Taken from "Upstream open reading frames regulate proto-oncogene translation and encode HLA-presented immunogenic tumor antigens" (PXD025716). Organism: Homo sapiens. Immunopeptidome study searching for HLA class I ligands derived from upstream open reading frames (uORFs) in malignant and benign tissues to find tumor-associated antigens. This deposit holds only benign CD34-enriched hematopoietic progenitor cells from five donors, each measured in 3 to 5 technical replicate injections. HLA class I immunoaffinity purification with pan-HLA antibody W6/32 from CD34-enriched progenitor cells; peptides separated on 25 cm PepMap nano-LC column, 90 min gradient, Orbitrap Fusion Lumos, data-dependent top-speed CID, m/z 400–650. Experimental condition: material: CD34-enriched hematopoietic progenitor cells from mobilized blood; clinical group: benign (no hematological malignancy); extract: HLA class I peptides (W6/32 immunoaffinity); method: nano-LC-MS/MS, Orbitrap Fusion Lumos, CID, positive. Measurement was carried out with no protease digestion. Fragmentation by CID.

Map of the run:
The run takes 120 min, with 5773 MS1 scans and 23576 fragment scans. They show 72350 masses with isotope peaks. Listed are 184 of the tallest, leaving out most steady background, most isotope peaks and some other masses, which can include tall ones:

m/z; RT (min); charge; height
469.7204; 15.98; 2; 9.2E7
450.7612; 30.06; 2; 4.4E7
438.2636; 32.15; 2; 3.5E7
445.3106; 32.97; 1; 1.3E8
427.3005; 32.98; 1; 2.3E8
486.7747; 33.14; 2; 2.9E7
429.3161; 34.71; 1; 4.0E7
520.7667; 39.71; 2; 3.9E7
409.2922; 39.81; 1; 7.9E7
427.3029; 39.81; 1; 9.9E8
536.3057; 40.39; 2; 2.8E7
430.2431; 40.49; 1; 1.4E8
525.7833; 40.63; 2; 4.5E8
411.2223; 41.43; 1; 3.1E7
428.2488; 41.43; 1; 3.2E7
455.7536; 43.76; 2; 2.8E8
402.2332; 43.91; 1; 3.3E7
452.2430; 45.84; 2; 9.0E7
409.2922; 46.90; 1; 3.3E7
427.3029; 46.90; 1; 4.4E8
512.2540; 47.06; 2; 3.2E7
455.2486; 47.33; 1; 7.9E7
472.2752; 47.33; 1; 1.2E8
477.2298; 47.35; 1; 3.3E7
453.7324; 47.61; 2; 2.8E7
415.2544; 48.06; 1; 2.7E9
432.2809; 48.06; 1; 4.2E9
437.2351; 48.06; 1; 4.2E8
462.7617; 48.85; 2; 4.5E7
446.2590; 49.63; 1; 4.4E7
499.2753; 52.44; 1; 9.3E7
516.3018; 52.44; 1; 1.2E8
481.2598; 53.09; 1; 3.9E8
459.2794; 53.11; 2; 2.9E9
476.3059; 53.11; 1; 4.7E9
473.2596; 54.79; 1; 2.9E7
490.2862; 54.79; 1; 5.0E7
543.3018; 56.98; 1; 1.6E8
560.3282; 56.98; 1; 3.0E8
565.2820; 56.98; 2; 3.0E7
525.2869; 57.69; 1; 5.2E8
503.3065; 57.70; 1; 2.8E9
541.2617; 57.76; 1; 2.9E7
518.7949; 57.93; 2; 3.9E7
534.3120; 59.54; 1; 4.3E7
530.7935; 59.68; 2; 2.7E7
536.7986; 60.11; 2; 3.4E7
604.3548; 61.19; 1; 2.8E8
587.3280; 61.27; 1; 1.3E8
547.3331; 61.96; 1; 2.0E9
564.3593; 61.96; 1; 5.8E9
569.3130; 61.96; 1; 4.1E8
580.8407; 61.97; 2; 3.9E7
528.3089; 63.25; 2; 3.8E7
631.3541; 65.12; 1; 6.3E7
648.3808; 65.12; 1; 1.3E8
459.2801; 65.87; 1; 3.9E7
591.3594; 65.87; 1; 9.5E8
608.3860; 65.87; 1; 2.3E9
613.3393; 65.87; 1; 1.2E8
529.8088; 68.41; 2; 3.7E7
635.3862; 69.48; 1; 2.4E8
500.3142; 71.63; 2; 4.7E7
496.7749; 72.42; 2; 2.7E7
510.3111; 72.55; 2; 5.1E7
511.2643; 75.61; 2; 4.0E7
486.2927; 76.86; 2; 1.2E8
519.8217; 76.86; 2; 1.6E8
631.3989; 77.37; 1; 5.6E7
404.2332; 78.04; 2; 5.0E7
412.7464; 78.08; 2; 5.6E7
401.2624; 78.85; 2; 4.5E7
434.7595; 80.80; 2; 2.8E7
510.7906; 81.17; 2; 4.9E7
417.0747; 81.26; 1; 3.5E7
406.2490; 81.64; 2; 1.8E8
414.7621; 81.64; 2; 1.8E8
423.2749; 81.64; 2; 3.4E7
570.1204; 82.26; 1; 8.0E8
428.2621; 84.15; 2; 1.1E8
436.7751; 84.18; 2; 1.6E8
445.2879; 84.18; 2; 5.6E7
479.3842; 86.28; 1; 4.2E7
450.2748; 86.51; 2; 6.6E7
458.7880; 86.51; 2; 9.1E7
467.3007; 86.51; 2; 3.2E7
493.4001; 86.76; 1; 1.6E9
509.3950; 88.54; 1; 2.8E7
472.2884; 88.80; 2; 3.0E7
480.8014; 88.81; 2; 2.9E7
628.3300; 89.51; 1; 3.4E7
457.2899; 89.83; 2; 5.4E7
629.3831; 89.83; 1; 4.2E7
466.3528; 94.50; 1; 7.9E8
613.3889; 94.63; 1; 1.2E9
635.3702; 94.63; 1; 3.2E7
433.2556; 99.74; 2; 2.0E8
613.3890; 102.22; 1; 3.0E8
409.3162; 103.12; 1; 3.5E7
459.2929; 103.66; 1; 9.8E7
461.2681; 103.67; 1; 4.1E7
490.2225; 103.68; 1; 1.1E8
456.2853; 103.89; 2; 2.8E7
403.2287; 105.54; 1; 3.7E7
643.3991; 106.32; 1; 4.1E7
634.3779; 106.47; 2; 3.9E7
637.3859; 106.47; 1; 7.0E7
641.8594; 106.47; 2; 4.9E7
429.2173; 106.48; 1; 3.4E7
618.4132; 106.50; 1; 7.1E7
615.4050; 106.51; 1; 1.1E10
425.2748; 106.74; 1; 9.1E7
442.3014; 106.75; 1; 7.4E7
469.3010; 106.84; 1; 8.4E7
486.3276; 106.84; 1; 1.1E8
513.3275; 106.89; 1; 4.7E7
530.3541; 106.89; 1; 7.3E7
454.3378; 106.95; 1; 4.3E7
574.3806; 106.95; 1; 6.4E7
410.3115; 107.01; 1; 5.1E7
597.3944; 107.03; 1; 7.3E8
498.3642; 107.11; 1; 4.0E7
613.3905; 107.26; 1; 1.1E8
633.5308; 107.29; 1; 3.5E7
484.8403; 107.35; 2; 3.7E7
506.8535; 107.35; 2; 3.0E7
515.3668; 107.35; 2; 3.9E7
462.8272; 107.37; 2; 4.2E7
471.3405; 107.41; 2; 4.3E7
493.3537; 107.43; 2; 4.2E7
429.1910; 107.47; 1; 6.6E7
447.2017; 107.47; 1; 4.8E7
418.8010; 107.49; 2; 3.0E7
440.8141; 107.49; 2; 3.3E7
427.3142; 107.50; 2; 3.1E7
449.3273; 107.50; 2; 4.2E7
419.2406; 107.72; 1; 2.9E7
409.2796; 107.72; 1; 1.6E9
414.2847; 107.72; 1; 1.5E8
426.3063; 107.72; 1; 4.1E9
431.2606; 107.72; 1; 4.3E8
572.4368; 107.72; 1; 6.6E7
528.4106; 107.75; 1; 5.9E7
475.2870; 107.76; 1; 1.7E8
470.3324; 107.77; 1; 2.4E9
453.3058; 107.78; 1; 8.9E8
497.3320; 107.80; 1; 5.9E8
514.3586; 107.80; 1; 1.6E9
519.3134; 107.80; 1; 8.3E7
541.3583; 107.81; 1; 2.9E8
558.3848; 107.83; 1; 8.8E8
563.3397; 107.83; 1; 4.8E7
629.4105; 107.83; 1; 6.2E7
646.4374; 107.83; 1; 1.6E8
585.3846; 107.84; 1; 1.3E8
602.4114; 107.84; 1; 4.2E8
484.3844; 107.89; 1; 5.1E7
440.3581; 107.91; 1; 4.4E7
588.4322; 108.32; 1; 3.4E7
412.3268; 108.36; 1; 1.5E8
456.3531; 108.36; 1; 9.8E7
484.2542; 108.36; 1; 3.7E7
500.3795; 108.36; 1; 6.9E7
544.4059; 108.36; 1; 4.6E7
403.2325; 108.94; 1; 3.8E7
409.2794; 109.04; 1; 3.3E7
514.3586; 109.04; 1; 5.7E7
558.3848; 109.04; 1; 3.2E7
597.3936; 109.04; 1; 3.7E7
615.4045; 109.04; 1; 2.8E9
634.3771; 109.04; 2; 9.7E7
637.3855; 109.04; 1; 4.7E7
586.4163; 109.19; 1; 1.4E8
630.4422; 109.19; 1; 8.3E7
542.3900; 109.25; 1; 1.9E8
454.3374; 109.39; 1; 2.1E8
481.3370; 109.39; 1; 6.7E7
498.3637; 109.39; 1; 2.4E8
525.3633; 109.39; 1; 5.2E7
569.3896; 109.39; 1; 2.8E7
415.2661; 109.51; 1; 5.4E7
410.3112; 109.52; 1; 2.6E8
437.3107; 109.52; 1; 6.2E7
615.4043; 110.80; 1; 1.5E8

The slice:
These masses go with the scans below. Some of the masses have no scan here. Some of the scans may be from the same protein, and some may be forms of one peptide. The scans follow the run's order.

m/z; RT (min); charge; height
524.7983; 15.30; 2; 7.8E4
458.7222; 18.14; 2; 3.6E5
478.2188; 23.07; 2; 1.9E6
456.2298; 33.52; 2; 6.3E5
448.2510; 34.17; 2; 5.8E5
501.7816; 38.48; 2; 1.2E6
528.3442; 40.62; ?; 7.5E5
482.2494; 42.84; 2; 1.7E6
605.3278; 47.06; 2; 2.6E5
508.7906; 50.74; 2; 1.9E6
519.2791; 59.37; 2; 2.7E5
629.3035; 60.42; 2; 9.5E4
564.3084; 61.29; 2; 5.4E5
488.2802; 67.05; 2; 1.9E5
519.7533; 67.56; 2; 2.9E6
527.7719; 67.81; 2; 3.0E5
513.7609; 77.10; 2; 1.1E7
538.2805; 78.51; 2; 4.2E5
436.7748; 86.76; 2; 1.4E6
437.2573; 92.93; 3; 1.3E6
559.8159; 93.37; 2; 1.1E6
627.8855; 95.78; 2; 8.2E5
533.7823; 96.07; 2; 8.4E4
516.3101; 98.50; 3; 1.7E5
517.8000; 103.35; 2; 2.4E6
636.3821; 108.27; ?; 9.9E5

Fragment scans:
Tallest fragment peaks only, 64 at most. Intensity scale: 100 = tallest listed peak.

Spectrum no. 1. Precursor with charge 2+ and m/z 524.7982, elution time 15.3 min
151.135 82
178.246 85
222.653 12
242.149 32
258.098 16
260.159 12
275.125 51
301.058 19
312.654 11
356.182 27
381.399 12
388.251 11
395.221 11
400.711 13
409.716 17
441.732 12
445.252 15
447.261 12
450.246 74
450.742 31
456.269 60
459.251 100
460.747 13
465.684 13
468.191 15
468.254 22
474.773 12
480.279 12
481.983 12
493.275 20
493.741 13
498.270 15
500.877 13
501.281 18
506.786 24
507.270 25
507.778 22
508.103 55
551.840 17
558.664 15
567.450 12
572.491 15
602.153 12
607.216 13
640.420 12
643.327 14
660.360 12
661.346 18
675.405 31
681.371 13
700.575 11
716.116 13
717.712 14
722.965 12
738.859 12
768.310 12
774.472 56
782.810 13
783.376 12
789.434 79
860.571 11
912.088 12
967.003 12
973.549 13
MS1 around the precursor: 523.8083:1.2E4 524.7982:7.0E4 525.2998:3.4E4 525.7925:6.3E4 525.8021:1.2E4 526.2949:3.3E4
Top candidate: HHVSVTKQL
Posterior probability: 99%
Source protein: SUN domain-containing protein 1 (SUN1, O94901)
Fragment annotation: y2 +QL (260.159), y3 +K (388.251), y6 +SVT (675.405), y7 +V (774.472), y8++ +H (456.269), b2 +HH (275.125), b6 (661.346), b7 +K (789.434), b7++ (395.221), b8++ +Q (459.251), y2-H2O (242.149), y8-H2O++ (447.261), b3-H2O (356.182), b6-H2O (643.327), b8-H2O++ (450.246), b8-NH3++ (450.742)

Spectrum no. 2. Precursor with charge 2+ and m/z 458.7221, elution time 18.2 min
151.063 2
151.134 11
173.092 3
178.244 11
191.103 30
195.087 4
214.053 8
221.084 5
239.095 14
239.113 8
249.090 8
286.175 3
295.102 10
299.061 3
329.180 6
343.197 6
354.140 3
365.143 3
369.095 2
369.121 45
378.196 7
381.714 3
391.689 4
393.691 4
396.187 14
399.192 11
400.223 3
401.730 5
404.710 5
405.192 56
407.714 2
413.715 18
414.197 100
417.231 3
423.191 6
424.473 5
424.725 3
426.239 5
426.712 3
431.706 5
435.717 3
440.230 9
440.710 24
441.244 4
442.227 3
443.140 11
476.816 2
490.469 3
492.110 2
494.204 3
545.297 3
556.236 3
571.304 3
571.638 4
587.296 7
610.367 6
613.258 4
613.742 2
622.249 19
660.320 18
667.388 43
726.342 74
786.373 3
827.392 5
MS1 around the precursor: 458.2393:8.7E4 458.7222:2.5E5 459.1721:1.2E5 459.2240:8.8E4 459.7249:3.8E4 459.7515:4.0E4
Top candidate: THDTTGLTA
Posterior probability: 99%
Source protein: Neudesin (NENF, Q9UMX5)
Fragment annotation: y2 +TA (191.103), b2 +TH (239.113), b3 +D (354.140), b5 +TT (556.236), b6 +G (613.258), b7 +L (726.342), b8 +T (827.392), b8++ (414.197), y2-H2O (173.092), y3-H2O (286.175), y4-H2O (343.197), y6-H2O (545.297), y7-H2O (660.320), y8-H2O++ (399.192), b8-H2O++ (405.192)

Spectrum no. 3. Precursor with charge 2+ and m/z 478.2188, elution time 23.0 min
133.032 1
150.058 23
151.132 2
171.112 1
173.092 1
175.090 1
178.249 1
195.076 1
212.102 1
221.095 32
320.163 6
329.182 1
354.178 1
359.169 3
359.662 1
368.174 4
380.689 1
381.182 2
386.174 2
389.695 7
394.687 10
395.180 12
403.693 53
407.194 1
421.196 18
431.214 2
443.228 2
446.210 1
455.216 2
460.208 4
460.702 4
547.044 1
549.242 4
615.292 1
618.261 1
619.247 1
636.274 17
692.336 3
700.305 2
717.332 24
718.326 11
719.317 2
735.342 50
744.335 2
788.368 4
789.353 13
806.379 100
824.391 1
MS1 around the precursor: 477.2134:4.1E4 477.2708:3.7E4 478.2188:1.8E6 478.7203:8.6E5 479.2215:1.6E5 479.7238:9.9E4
Top candidate: NPEHASVAM
Posterior probability: 99%
Source protein: RNA-binding protein 3 (RBM3, P98179)
Fragment annotation: y1 +M (150.058), y2 +A (221.095), y3 +V (320.163), y4 +S (407.194), y6 +HA (615.292), y7 +E (744.335), y8++ +P (421.196), b2 +NP (212.102), b5 +EHA (549.242), b6 +S (636.274), b7 +V (735.342), b7++ (368.174), b8 +A (806.379), b8++ (403.693), b2-NH3 (195.076), b6-H2O (618.261), b6-NH3 (619.247), b7-H2O (717.332), b7-H2O++ (359.169), b7-NH3++ (359.662), b8-H2O (788.368), b8-NH3 (789.353), b8-H2O++ (394.687), b8-NH3++ (395.180), VA internal (171.112), ASVA internal (329.182)

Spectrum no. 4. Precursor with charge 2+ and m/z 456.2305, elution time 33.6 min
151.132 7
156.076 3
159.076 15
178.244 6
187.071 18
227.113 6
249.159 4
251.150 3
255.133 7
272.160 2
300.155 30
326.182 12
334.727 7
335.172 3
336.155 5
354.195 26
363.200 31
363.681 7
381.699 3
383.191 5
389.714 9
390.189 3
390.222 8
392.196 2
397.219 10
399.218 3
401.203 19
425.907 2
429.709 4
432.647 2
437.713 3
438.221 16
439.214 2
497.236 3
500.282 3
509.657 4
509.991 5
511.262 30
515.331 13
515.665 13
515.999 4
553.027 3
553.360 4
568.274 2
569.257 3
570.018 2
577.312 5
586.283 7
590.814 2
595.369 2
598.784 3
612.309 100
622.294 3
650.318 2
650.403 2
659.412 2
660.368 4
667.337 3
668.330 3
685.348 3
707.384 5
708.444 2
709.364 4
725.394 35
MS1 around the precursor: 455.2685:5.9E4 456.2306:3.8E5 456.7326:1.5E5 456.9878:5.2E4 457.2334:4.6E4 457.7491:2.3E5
Top candidate: DALTNAVAH
Posterior probability: 99%
Source protein: Hemoglobin subunit alpha (HBA1, P69905) (or a close relative)
Fragment annotation: y1 +H (156.076), y2 +A (227.113), y3 +V (326.182), y4 +A (397.219), y5 +N (511.262), y6 +T (612.309), y7 +L (725.394), y7++ (363.200), b2 +DA (187.071), b3 +L (300.155), b4 +T (401.203), b6 +NA (586.283), b7 +V (685.348), y7-H2O (707.384), y7-H2O++ (354.195), y8-H2O++ (389.714), b4-H2O (383.191), b5-H2O (497.236), b6-H2O (568.274), b6-NH3 (569.257), b7-H2O (667.337), b7-NH3 (668.330), a2 (159.076), a3 (272.160)

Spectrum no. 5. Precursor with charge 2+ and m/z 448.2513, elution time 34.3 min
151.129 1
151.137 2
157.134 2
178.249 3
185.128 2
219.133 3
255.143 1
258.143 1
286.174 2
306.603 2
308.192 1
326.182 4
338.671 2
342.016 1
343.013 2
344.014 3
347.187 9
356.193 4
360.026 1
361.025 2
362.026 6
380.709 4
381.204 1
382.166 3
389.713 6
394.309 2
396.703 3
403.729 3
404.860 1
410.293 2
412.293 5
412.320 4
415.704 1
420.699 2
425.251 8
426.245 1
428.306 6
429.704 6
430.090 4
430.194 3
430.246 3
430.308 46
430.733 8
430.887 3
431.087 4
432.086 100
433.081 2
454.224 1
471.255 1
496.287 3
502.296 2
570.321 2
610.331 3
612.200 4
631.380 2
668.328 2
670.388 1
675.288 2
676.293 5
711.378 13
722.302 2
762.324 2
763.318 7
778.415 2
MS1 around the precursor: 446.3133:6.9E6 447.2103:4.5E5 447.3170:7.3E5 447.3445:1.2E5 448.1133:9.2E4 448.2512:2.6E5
Top candidate: ALTNAVAHV
Posterior probability: 99%
Source protein: Hemoglobin subunit alpha (HBA1, P69905) (or a close relative)
Fragment annotation: y2 +HV (255.143), y3 +A (326.182), y4 +V (425.251), y5 +A (496.287), y6 +N (610.331), y7 +T (711.378), y7++ (356.193), b2 +AL (185.128), b3 +T (286.174), b5 +NA (471.255), b6 +V (570.321), b8 +AH (778.415), b8++ (389.713), y7-H2O++ (347.187), y8-H2O++ (403.729), b5-NH3 (454.224), b8-H2O++ (380.709), b8-NH3++ (381.204), a2 (157.134)

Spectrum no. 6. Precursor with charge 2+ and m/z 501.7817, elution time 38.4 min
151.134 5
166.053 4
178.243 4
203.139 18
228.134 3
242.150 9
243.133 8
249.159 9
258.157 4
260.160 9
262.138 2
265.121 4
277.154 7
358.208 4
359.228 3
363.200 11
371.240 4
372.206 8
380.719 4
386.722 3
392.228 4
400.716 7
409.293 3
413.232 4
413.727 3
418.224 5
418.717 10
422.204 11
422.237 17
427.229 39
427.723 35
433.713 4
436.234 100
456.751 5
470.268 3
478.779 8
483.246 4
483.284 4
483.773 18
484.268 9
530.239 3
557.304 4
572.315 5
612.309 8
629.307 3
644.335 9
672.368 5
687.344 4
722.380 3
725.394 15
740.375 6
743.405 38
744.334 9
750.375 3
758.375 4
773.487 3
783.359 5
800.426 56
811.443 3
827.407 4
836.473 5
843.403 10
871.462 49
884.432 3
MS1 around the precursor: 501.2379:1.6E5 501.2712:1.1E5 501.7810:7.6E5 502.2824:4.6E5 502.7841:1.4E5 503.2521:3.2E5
Top candidate: TRIEGSVQL
Posterior probability: 99%
Source protein: Zinc finger protein 446 (ZNF446, Q9NWS9)
Fragment annotation: y2 +QL (260.160), y3 +V (359.228), b2 +TR (258.157), b3 +I (371.240), b5 +EG (557.304), b6 +S (644.335), b7 +V (743.405), b7++ (372.206), b8 +Q (871.462), b8++ (436.234), y2-H2O (242.150), y2-NH3 (243.133), b7-H2O (725.394), b7-H2O++ (363.200), b8-H2O++ (427.229), b8-NH3++ (427.723), VQ internal (228.134)

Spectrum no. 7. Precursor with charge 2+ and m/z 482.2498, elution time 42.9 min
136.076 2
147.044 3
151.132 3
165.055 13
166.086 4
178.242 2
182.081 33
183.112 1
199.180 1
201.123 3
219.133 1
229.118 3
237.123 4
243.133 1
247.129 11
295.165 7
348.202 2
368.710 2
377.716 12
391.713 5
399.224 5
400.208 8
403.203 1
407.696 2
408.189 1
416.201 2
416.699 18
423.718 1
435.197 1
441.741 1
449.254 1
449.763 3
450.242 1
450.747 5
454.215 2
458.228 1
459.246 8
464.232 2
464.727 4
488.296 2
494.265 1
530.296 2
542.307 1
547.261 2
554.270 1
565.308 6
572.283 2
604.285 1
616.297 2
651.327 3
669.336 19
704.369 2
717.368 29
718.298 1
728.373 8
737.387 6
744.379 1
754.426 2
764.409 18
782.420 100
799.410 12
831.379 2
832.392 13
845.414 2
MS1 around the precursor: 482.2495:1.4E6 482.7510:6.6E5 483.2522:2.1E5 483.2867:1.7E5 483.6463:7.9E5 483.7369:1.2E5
Top candidate: LPHTGYIY
Posterior probability: 95%
Source protein: U4/U6 small nuclear ribonucleoprotein Prp31 (PRPF31, Q8WWY3)
Fragment annotation: y1 +Y (182.081), y2 +I (295.165), y3 +Y (458.228), y5 +TG (616.297), b3 +LPH (348.202), b4 +T (449.254), b6 +GY (669.336), b7 +I (782.420), b7++ (391.713), y7-H2O (832.392), y7-H2O++ (416.699), b6-H2O (651.327), b7-H2O (764.409), a7 (754.426), immonium Y (136.076)

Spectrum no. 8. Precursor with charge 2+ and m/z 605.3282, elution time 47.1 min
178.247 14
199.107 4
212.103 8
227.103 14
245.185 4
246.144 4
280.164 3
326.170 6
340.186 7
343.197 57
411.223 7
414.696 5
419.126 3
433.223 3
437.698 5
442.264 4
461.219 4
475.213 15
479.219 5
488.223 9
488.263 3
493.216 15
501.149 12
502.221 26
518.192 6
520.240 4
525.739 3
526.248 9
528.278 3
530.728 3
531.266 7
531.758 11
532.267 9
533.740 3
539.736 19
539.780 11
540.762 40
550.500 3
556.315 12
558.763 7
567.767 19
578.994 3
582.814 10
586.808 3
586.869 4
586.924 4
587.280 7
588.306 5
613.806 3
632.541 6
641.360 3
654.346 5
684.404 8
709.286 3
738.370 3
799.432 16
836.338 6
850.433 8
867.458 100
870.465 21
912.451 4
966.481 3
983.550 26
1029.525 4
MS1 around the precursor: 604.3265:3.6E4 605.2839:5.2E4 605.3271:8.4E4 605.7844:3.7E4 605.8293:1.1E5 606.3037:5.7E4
Top candidate: PELADKNVPNL
Posterior probability: 99%
Source protein: Small ribosomal subunit protein eS10 (RPS10, P46783) (or a close relative)
Fragment annotation: y2 +NL (246.144), y3 +P (343.197), y4 +V (442.264), y5 +N (556.315), y6 +K (684.404), y7 +D (799.432), y8 +A (870.465), y9 +L (983.550), b2 +PE (227.103), b3 +L (340.186), b4 +A (411.223), b5 +D (526.248), b6 +K (654.346), b8 +NV (867.458), b10++ +PN (539.780), y3-NH3 (326.170), b8-NH3 (850.433), b10-NH3++ (531.266), a2 (199.107), PN internal (212.103)

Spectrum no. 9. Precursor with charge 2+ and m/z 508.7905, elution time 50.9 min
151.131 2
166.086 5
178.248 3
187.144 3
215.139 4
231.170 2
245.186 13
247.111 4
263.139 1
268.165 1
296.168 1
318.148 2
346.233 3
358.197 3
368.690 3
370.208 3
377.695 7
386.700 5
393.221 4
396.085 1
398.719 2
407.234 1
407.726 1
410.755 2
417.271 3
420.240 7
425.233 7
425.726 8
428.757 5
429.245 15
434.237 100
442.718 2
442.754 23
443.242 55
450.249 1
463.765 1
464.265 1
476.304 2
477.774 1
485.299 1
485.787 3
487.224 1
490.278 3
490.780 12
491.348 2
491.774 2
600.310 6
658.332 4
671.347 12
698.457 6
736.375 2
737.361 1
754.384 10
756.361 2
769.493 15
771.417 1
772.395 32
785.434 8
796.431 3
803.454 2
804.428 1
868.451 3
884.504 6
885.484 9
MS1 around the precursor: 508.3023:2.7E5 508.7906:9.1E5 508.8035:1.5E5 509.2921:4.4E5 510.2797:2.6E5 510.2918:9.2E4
Top candidate: QRSDIATLL
Posterior probability: 99%
Source protein: Ubiquitin carboxyl-terminal hydrolase 15 (USP15, Q9Y4E8)
Fragment annotation: y2 +LL (245.186), y3 +T (346.233), y4 +A (417.271), b4 (487.224), b5 +I (600.310), b6 +A (671.347), b7 +T (772.395), b7++ (386.700), b8 +L (885.484), b8++ (443.242), b7-H2O (754.384), b7-H2O++ (377.695), b8-NH3 (868.451), b8-H2O++ (434.237), TL-CO internal (187.144), TL internal (215.139)
Probable co-eluting peptide: VM[Oxidation]APRTVLL, 2+, precursor 508.30. Ions: b2 (247.111), b3 (318.148), y6 (698.457), y7 (769.493), b7 (771.417), b8 (884.504)

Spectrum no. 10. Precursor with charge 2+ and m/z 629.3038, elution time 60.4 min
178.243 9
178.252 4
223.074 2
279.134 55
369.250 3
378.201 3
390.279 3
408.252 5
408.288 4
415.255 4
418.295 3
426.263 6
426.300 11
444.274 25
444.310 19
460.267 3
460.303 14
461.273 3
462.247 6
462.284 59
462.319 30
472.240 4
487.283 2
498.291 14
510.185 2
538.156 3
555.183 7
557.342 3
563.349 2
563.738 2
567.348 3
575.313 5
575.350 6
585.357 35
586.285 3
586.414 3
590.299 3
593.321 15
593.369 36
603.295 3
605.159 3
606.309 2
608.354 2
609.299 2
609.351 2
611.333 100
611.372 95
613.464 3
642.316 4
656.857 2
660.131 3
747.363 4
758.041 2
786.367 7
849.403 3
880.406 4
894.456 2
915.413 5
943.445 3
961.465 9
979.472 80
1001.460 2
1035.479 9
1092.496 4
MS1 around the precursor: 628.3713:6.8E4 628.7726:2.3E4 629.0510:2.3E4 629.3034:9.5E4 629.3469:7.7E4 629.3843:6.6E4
Top candidate: SALAEGSTYVPY
Posterior probability: 90%
Source protein: Kinesin-1 heavy chain (KIF5B, P33176)
Fragment annotation: y2 +PY (279.134), y3 +V (378.201), y5 +TY (642.316), y7 +GS (786.367), y8 +E (915.413), b5 (472.240), b9 (880.406), b10 +V (979.472), b10-H2O (961.465)

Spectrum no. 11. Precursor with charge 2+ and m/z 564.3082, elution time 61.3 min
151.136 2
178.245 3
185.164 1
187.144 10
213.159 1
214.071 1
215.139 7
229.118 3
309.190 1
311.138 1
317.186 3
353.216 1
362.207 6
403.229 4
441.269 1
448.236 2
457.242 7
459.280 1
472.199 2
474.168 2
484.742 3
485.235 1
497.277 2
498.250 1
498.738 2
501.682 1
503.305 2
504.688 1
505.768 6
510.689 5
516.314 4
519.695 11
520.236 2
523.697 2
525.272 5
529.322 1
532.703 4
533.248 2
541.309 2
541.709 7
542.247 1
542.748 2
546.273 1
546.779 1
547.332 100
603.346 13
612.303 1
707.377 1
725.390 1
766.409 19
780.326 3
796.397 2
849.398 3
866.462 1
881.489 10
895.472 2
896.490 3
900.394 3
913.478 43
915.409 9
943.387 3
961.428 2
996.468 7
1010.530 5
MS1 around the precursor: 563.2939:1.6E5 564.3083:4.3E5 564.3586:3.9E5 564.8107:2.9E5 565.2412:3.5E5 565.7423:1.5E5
Top candidate: TLFYSLREV
Posterior probability: 99%
Source protein: Fanconi anemia core complex-associated protein 100 (FAAP100, Q0VG06)
Fragment annotation: y3 +REV (403.229), y4 +L (516.314), y5 +S (603.346), y6 +Y (766.409), y7 +F (913.478), y7++ (457.242), b2 +TL (215.139), b3 +F (362.207), b4 +Y (525.272), b5 +S (612.303), b6 +L (725.390), b7 +R (881.489), b8 +E (1010.530), b8++ (505.768), y2-H2O (229.118), y7-H2O (895.472), y7-H2O++ (448.236), b6-H2O (707.377), a2 (187.144), a4 (497.277), FY internal (311.138)

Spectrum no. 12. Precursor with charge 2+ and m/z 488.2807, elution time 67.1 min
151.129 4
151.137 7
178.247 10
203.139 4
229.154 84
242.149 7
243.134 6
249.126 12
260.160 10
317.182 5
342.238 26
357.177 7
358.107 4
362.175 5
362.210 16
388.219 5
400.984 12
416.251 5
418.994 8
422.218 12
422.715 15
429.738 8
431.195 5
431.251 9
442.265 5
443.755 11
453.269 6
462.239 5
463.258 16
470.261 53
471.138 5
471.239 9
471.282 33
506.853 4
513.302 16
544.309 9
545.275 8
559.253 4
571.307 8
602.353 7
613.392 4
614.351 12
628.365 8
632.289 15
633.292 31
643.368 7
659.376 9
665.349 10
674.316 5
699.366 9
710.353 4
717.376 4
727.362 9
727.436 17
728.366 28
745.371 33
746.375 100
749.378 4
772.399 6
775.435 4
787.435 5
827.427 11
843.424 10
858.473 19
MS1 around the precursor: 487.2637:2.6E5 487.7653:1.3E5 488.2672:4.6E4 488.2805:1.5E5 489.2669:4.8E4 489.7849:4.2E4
Top candidate: ILTNATIMV
Posterior probability: 90%
Source protein: U4/U6 small nuclear ribonucleoprotein Prp31 (PRPF31, Q8WWY3)
Fragment annotation: y2 +MV (249.126), y3 +I (362.210), y4 +T (463.258), y7 +TNA (749.378), b4 (442.265), b5 +A (513.302), b6 +T (614.351), b7 +I (727.436), b8 +M (858.473)

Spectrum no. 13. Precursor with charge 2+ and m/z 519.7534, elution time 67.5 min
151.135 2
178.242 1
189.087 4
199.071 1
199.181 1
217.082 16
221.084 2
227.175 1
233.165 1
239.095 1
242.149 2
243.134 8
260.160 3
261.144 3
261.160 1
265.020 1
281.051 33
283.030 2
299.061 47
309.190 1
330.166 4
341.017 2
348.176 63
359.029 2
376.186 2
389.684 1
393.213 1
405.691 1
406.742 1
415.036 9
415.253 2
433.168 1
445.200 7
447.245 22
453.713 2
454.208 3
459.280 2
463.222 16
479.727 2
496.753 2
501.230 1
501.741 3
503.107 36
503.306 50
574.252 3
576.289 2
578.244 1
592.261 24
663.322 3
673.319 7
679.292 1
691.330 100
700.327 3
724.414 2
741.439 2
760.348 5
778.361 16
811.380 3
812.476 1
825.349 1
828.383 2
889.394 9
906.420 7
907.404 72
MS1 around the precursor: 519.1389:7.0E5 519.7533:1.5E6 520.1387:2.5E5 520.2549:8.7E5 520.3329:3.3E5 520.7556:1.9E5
Top candidate: FLDSEVSEL
Posterior probability: 99%
Source protein: Condensin complex subunit 3 (NCAPG, Q9BPX3)
Fragment annotation: y2 +EL (261.144), y3 +S (348.176), y4 +V (447.245), y5 +E (576.289), y6 +S (663.322), b2 +FL (261.160), b3 +D (376.186), b4 +S (463.222), b5 +E (592.261), b6 +V (691.330), b7 +S (778.361), b8 +E (907.404), y2-H2O (243.134), y3-H2O (330.166), b5-H2O (574.252), b6-H2O (673.319), b7-H2O (760.348), b8-H2O (889.394), a2 (233.165), SE-CO internal (189.087), SE-H2O internal (199.071), SE internal (217.082)

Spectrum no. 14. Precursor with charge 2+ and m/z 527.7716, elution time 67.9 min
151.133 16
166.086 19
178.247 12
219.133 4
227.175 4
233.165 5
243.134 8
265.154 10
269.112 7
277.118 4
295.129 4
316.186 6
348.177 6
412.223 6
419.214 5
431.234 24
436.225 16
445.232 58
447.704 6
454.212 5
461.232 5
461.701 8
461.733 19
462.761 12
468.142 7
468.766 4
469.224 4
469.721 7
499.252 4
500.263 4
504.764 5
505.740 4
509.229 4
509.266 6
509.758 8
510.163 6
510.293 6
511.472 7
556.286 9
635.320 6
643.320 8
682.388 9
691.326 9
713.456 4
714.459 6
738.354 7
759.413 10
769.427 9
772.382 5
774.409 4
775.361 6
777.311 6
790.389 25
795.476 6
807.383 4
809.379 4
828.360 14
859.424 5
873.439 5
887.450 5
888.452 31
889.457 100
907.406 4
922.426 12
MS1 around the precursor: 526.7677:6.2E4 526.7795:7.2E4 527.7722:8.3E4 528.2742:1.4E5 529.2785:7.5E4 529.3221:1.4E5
Top candidate: YHALASFVF
Posterior probability: 99%
Source protein: Sestrin-3 (SESN3, P58005)
Fragment annotation: y1 +F (166.086), y2 +V (265.154), y3 +F (412.223), y4 +S (499.252), b5 (556.286), b6 +S (643.320), b7 +F (790.389), b8 +V (889.457), b8++ (445.232), b7-H2O (772.382), b8-H2O++ (436.225)

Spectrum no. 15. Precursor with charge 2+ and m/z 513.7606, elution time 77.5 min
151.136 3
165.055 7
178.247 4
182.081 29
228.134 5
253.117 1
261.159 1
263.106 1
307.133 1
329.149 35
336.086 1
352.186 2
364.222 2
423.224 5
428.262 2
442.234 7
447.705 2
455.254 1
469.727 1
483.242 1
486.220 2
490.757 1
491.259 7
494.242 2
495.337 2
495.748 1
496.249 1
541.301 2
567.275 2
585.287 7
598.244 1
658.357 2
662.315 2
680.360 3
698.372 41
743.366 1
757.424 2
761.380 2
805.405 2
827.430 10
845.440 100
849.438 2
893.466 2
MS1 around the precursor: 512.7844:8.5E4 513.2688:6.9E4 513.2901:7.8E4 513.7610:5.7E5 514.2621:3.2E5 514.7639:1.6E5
Top candidate: SPVDSVLFY
Posterior probability: 99%
Source protein: Catenin beta-1 (CTNNB1, P35222)
Fragment annotation: y1 +Y (182.081), y2 +F (329.149), y3 +L (442.234), y4 +V (541.301), y6 +DS (743.366), b5 (486.220), b6 +V (585.287), b7 +L (698.372), b8 +F (845.440), b6-H2O (567.275), b7-H2O (680.360), b8-H2O (827.430), LF internal (261.159)

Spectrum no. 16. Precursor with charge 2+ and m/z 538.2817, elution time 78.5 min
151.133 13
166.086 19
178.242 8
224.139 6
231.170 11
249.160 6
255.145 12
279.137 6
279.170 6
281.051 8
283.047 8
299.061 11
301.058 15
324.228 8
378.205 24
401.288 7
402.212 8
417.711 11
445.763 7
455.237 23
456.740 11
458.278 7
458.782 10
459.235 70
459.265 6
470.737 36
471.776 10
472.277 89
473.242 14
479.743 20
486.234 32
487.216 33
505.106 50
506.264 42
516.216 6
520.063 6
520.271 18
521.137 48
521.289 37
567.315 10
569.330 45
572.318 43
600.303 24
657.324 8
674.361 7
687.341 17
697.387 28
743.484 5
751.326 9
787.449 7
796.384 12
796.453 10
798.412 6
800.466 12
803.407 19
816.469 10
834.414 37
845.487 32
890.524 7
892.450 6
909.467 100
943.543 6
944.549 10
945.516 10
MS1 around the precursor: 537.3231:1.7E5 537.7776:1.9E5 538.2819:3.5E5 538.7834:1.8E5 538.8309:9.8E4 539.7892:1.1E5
Top candidate: QLFDLGFHV
Posterior probability: 99%
Source protein: Islet cell autoantigen 1-like protein (ICA1L, Q8NDH6)
Fragment annotation: y2 +HV (255.145), y3 +F (402.212), y4 +G (459.235), y5 +L (572.318), y6 +D (687.341), y7 +F (834.414), y7++ (417.711), b8++ (479.743), b2-H2O (224.139), b4-H2O (486.234), b4-NH3 (487.216), b5-NH3 (600.303), b6-NH3 (657.324), b7-H2O (803.407), b8-H2O++ (470.737), LGFH internal (455.237)
Probable co-eluting peptide: VLQDIQVM[Oxidation]L, 2+, precursor 537.80. Ions: y2 (279.137), y3 (378.205), y4 (506.264), b5 (569.330), b6 (697.387), b7 (796.453)

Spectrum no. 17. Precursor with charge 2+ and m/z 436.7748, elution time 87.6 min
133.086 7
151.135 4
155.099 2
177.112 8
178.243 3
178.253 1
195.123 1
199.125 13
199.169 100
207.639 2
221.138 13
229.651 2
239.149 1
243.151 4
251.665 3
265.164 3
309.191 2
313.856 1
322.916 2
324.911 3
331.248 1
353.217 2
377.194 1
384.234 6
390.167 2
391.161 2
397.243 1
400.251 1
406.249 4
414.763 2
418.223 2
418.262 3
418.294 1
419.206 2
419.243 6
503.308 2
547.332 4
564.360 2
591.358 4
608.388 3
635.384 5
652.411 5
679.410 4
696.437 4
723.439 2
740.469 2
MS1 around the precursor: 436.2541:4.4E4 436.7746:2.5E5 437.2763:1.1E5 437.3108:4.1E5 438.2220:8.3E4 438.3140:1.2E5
Top candidate: no peptide assigned

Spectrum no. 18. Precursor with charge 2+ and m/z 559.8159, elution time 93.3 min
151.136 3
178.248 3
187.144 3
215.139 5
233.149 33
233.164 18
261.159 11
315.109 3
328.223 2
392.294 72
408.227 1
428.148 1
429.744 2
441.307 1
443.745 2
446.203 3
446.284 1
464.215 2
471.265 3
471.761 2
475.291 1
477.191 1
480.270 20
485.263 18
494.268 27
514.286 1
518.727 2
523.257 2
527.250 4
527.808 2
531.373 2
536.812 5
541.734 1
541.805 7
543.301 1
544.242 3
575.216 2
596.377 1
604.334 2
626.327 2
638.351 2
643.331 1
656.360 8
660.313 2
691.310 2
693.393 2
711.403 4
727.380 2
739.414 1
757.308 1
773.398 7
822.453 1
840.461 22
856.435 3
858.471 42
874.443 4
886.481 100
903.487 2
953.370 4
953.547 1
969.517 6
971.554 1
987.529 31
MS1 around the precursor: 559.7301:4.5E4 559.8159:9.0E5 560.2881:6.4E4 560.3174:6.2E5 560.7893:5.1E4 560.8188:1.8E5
Top candidate: FLFDHLLTL
Posterior probability: 99%
Source protein: Eukaryotic translation initiation factor 3 subunit M (EIF3M, Q7L2H7)
Fragment annotation: y2 +TL (233.149), y5 +HLL (596.377), y6 +D (711.403), y7 +F (858.471), y7++ (429.744), y8 +L (971.554), b2 +FL (261.159), b3 +F (408.227), b4 +D (523.257), b5 +H (660.313), b6 +L (773.398), b7 +L (886.481), b7++ (443.745), b8 +T (987.529), b8++ (494.268), y2-H2O (215.139), y3-H2O (328.223), y4-H2O (441.307), y6-H2O (693.393), y7-H2O (840.461), y8-H2O (953.547), b8-H2O (969.517), b8-H2O++ (485.263), a2 (233.164)

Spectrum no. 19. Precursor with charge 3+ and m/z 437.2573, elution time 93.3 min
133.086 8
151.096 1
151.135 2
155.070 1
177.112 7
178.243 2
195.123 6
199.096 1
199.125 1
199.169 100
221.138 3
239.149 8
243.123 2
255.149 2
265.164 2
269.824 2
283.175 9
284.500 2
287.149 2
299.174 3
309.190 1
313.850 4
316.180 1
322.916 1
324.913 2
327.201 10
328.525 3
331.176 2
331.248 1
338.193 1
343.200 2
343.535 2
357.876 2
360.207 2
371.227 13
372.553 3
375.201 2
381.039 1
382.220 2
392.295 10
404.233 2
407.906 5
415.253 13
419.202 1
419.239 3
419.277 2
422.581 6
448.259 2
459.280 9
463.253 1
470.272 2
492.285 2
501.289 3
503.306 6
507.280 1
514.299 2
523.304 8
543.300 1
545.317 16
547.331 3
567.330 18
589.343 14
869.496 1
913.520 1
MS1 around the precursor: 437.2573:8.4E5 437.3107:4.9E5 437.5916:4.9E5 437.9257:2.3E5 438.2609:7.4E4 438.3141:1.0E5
Top candidate: none found

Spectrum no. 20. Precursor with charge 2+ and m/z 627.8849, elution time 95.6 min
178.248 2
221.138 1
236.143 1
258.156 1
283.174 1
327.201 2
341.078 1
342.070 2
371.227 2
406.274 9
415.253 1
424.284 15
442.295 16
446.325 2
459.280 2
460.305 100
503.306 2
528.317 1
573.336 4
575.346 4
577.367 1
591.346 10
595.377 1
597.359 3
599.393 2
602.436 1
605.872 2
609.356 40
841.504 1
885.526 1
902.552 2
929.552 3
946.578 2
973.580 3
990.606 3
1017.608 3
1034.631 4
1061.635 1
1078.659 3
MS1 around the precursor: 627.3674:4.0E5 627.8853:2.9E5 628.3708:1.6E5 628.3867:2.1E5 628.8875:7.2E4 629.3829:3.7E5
Top candidate: no reliable match

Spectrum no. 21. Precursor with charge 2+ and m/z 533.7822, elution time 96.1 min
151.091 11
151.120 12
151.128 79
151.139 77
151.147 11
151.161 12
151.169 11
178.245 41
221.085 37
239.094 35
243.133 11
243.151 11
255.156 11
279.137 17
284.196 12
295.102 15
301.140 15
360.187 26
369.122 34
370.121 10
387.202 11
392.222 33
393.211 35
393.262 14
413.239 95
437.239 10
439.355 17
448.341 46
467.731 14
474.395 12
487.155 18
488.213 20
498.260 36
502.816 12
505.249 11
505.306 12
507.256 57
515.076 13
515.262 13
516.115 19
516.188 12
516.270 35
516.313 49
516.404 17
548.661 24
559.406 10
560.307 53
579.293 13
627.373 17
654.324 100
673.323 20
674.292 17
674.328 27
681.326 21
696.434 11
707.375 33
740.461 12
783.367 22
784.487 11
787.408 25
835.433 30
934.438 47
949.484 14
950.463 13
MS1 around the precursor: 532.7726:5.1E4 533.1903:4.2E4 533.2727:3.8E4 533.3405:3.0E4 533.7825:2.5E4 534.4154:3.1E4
Top candidate: GLLEFFQNV
Posterior probability: 99%
Source protein: Glutamyl-tRNA(Gln) amidotransferase subunit B, mitochondrial (GATB, O75879)
Fragment annotation: y3 +QNV (360.187), y4 +F (507.256), y5 +F (654.324), y6 +E (783.367), b3 +GLL (284.196), b4 +E (413.239), b5 +F (560.307), b6 +F (707.375), b7 +Q (835.433), b8 +N (949.484)

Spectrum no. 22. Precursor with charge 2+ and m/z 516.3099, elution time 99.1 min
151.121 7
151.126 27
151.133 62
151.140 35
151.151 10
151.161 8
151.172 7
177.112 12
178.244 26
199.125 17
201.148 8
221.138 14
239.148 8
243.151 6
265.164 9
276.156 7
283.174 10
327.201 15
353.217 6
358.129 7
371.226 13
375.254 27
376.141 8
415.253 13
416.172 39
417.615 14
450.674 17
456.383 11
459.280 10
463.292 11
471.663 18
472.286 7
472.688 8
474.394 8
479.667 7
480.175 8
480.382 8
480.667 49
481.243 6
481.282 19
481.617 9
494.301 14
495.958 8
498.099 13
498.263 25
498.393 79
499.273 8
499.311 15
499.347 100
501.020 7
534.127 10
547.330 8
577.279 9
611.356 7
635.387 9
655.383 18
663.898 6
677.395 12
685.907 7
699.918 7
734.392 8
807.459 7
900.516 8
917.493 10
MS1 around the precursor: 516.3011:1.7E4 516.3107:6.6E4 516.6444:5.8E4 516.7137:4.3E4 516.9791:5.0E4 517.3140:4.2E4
Top candidate: unknown

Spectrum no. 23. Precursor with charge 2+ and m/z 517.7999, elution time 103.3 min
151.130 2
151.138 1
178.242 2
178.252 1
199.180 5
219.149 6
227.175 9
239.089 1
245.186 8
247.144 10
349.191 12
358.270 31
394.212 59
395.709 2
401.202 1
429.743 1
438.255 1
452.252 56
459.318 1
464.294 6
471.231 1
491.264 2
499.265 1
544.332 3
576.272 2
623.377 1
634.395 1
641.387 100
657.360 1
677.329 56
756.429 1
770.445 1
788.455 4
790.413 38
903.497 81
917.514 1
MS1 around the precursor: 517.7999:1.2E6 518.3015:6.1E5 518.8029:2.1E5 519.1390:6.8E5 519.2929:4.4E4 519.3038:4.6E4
Top candidate: FVFPGELLL
Posterior probability: 99%
Source protein: Neutral amino acid transporter B(0) (SLC1A5, Q15758)
Fragment annotation: y2 +LL (245.186), y3 +L (358.270), y5 +GE (544.332), y6 +P (641.387), y7 +F (788.455), b2 +FV (247.144), b3 +F (394.212), b4 +P (491.264), b6 +GE (677.329), b7 +L (790.413), b8 +L (903.497), y2-H2O (227.175), y6-H2O (623.377), y7-H2O (770.445), a2 (219.149)

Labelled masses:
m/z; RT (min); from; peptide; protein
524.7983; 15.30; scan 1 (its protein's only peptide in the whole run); HHVSVTKQL; SUN1 (rests on one peptide)
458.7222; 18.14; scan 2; THDTTGLTA; NENF
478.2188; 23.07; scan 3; NPEHASVAM; RBM3
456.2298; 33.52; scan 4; DALTNAVAH; HBA1 (or a close relative)
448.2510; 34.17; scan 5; ALTNAVAHV; HBA1 (or a close relative)
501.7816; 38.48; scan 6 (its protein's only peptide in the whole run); TRIEGSVQL; ZNF446 (rests on one peptide)
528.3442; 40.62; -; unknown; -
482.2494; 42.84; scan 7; LPHTGYIY; PRPF31
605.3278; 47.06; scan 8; PELADKNVPNL; RPS10 (or a close relative)
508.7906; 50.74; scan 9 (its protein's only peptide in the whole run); QRSDIATLL; USP15 (rests on one peptide)
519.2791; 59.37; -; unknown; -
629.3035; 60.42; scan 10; SALAEGSTYVPY; KIF5B
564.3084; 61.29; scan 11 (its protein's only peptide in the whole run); TLFYSLREV; FAAP100 (rests on one peptide)
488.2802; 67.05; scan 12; ILTNATIMV; PRPF31
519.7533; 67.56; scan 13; FLDSEVSEL; NCAPG
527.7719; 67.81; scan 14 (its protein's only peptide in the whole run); YHALASFVF; SESN3 (rests on one peptide)
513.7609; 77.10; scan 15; SPVDSVLFY; CTNNB1
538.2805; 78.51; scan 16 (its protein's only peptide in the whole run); QLFDLGFHV; ICA1L (rests on one peptide)
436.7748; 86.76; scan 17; unknown; -
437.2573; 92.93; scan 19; unknown; -
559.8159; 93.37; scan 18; FLFDHLLTL; EIF3M
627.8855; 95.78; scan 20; unknown; -
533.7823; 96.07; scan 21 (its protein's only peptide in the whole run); GLLEFFQNV; GATB (rests on one peptide)
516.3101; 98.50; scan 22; unknown; -
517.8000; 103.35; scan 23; FVFPGELLL; SLC1A5
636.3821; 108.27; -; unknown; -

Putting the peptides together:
- Scans 4 and 5: 2 peptides of Hemoglobin subunit alpha (HBA1, P69905). These scans cover residues 65-74 of its 142 residues.
- Scans 7 and 12: 2 peptides of U4/U6 small nuclear ribonucleoprotein Prp31 (PRPF31, Q8WWY3). These scans cover residues 158-166 and 268-275 of its 499 residues.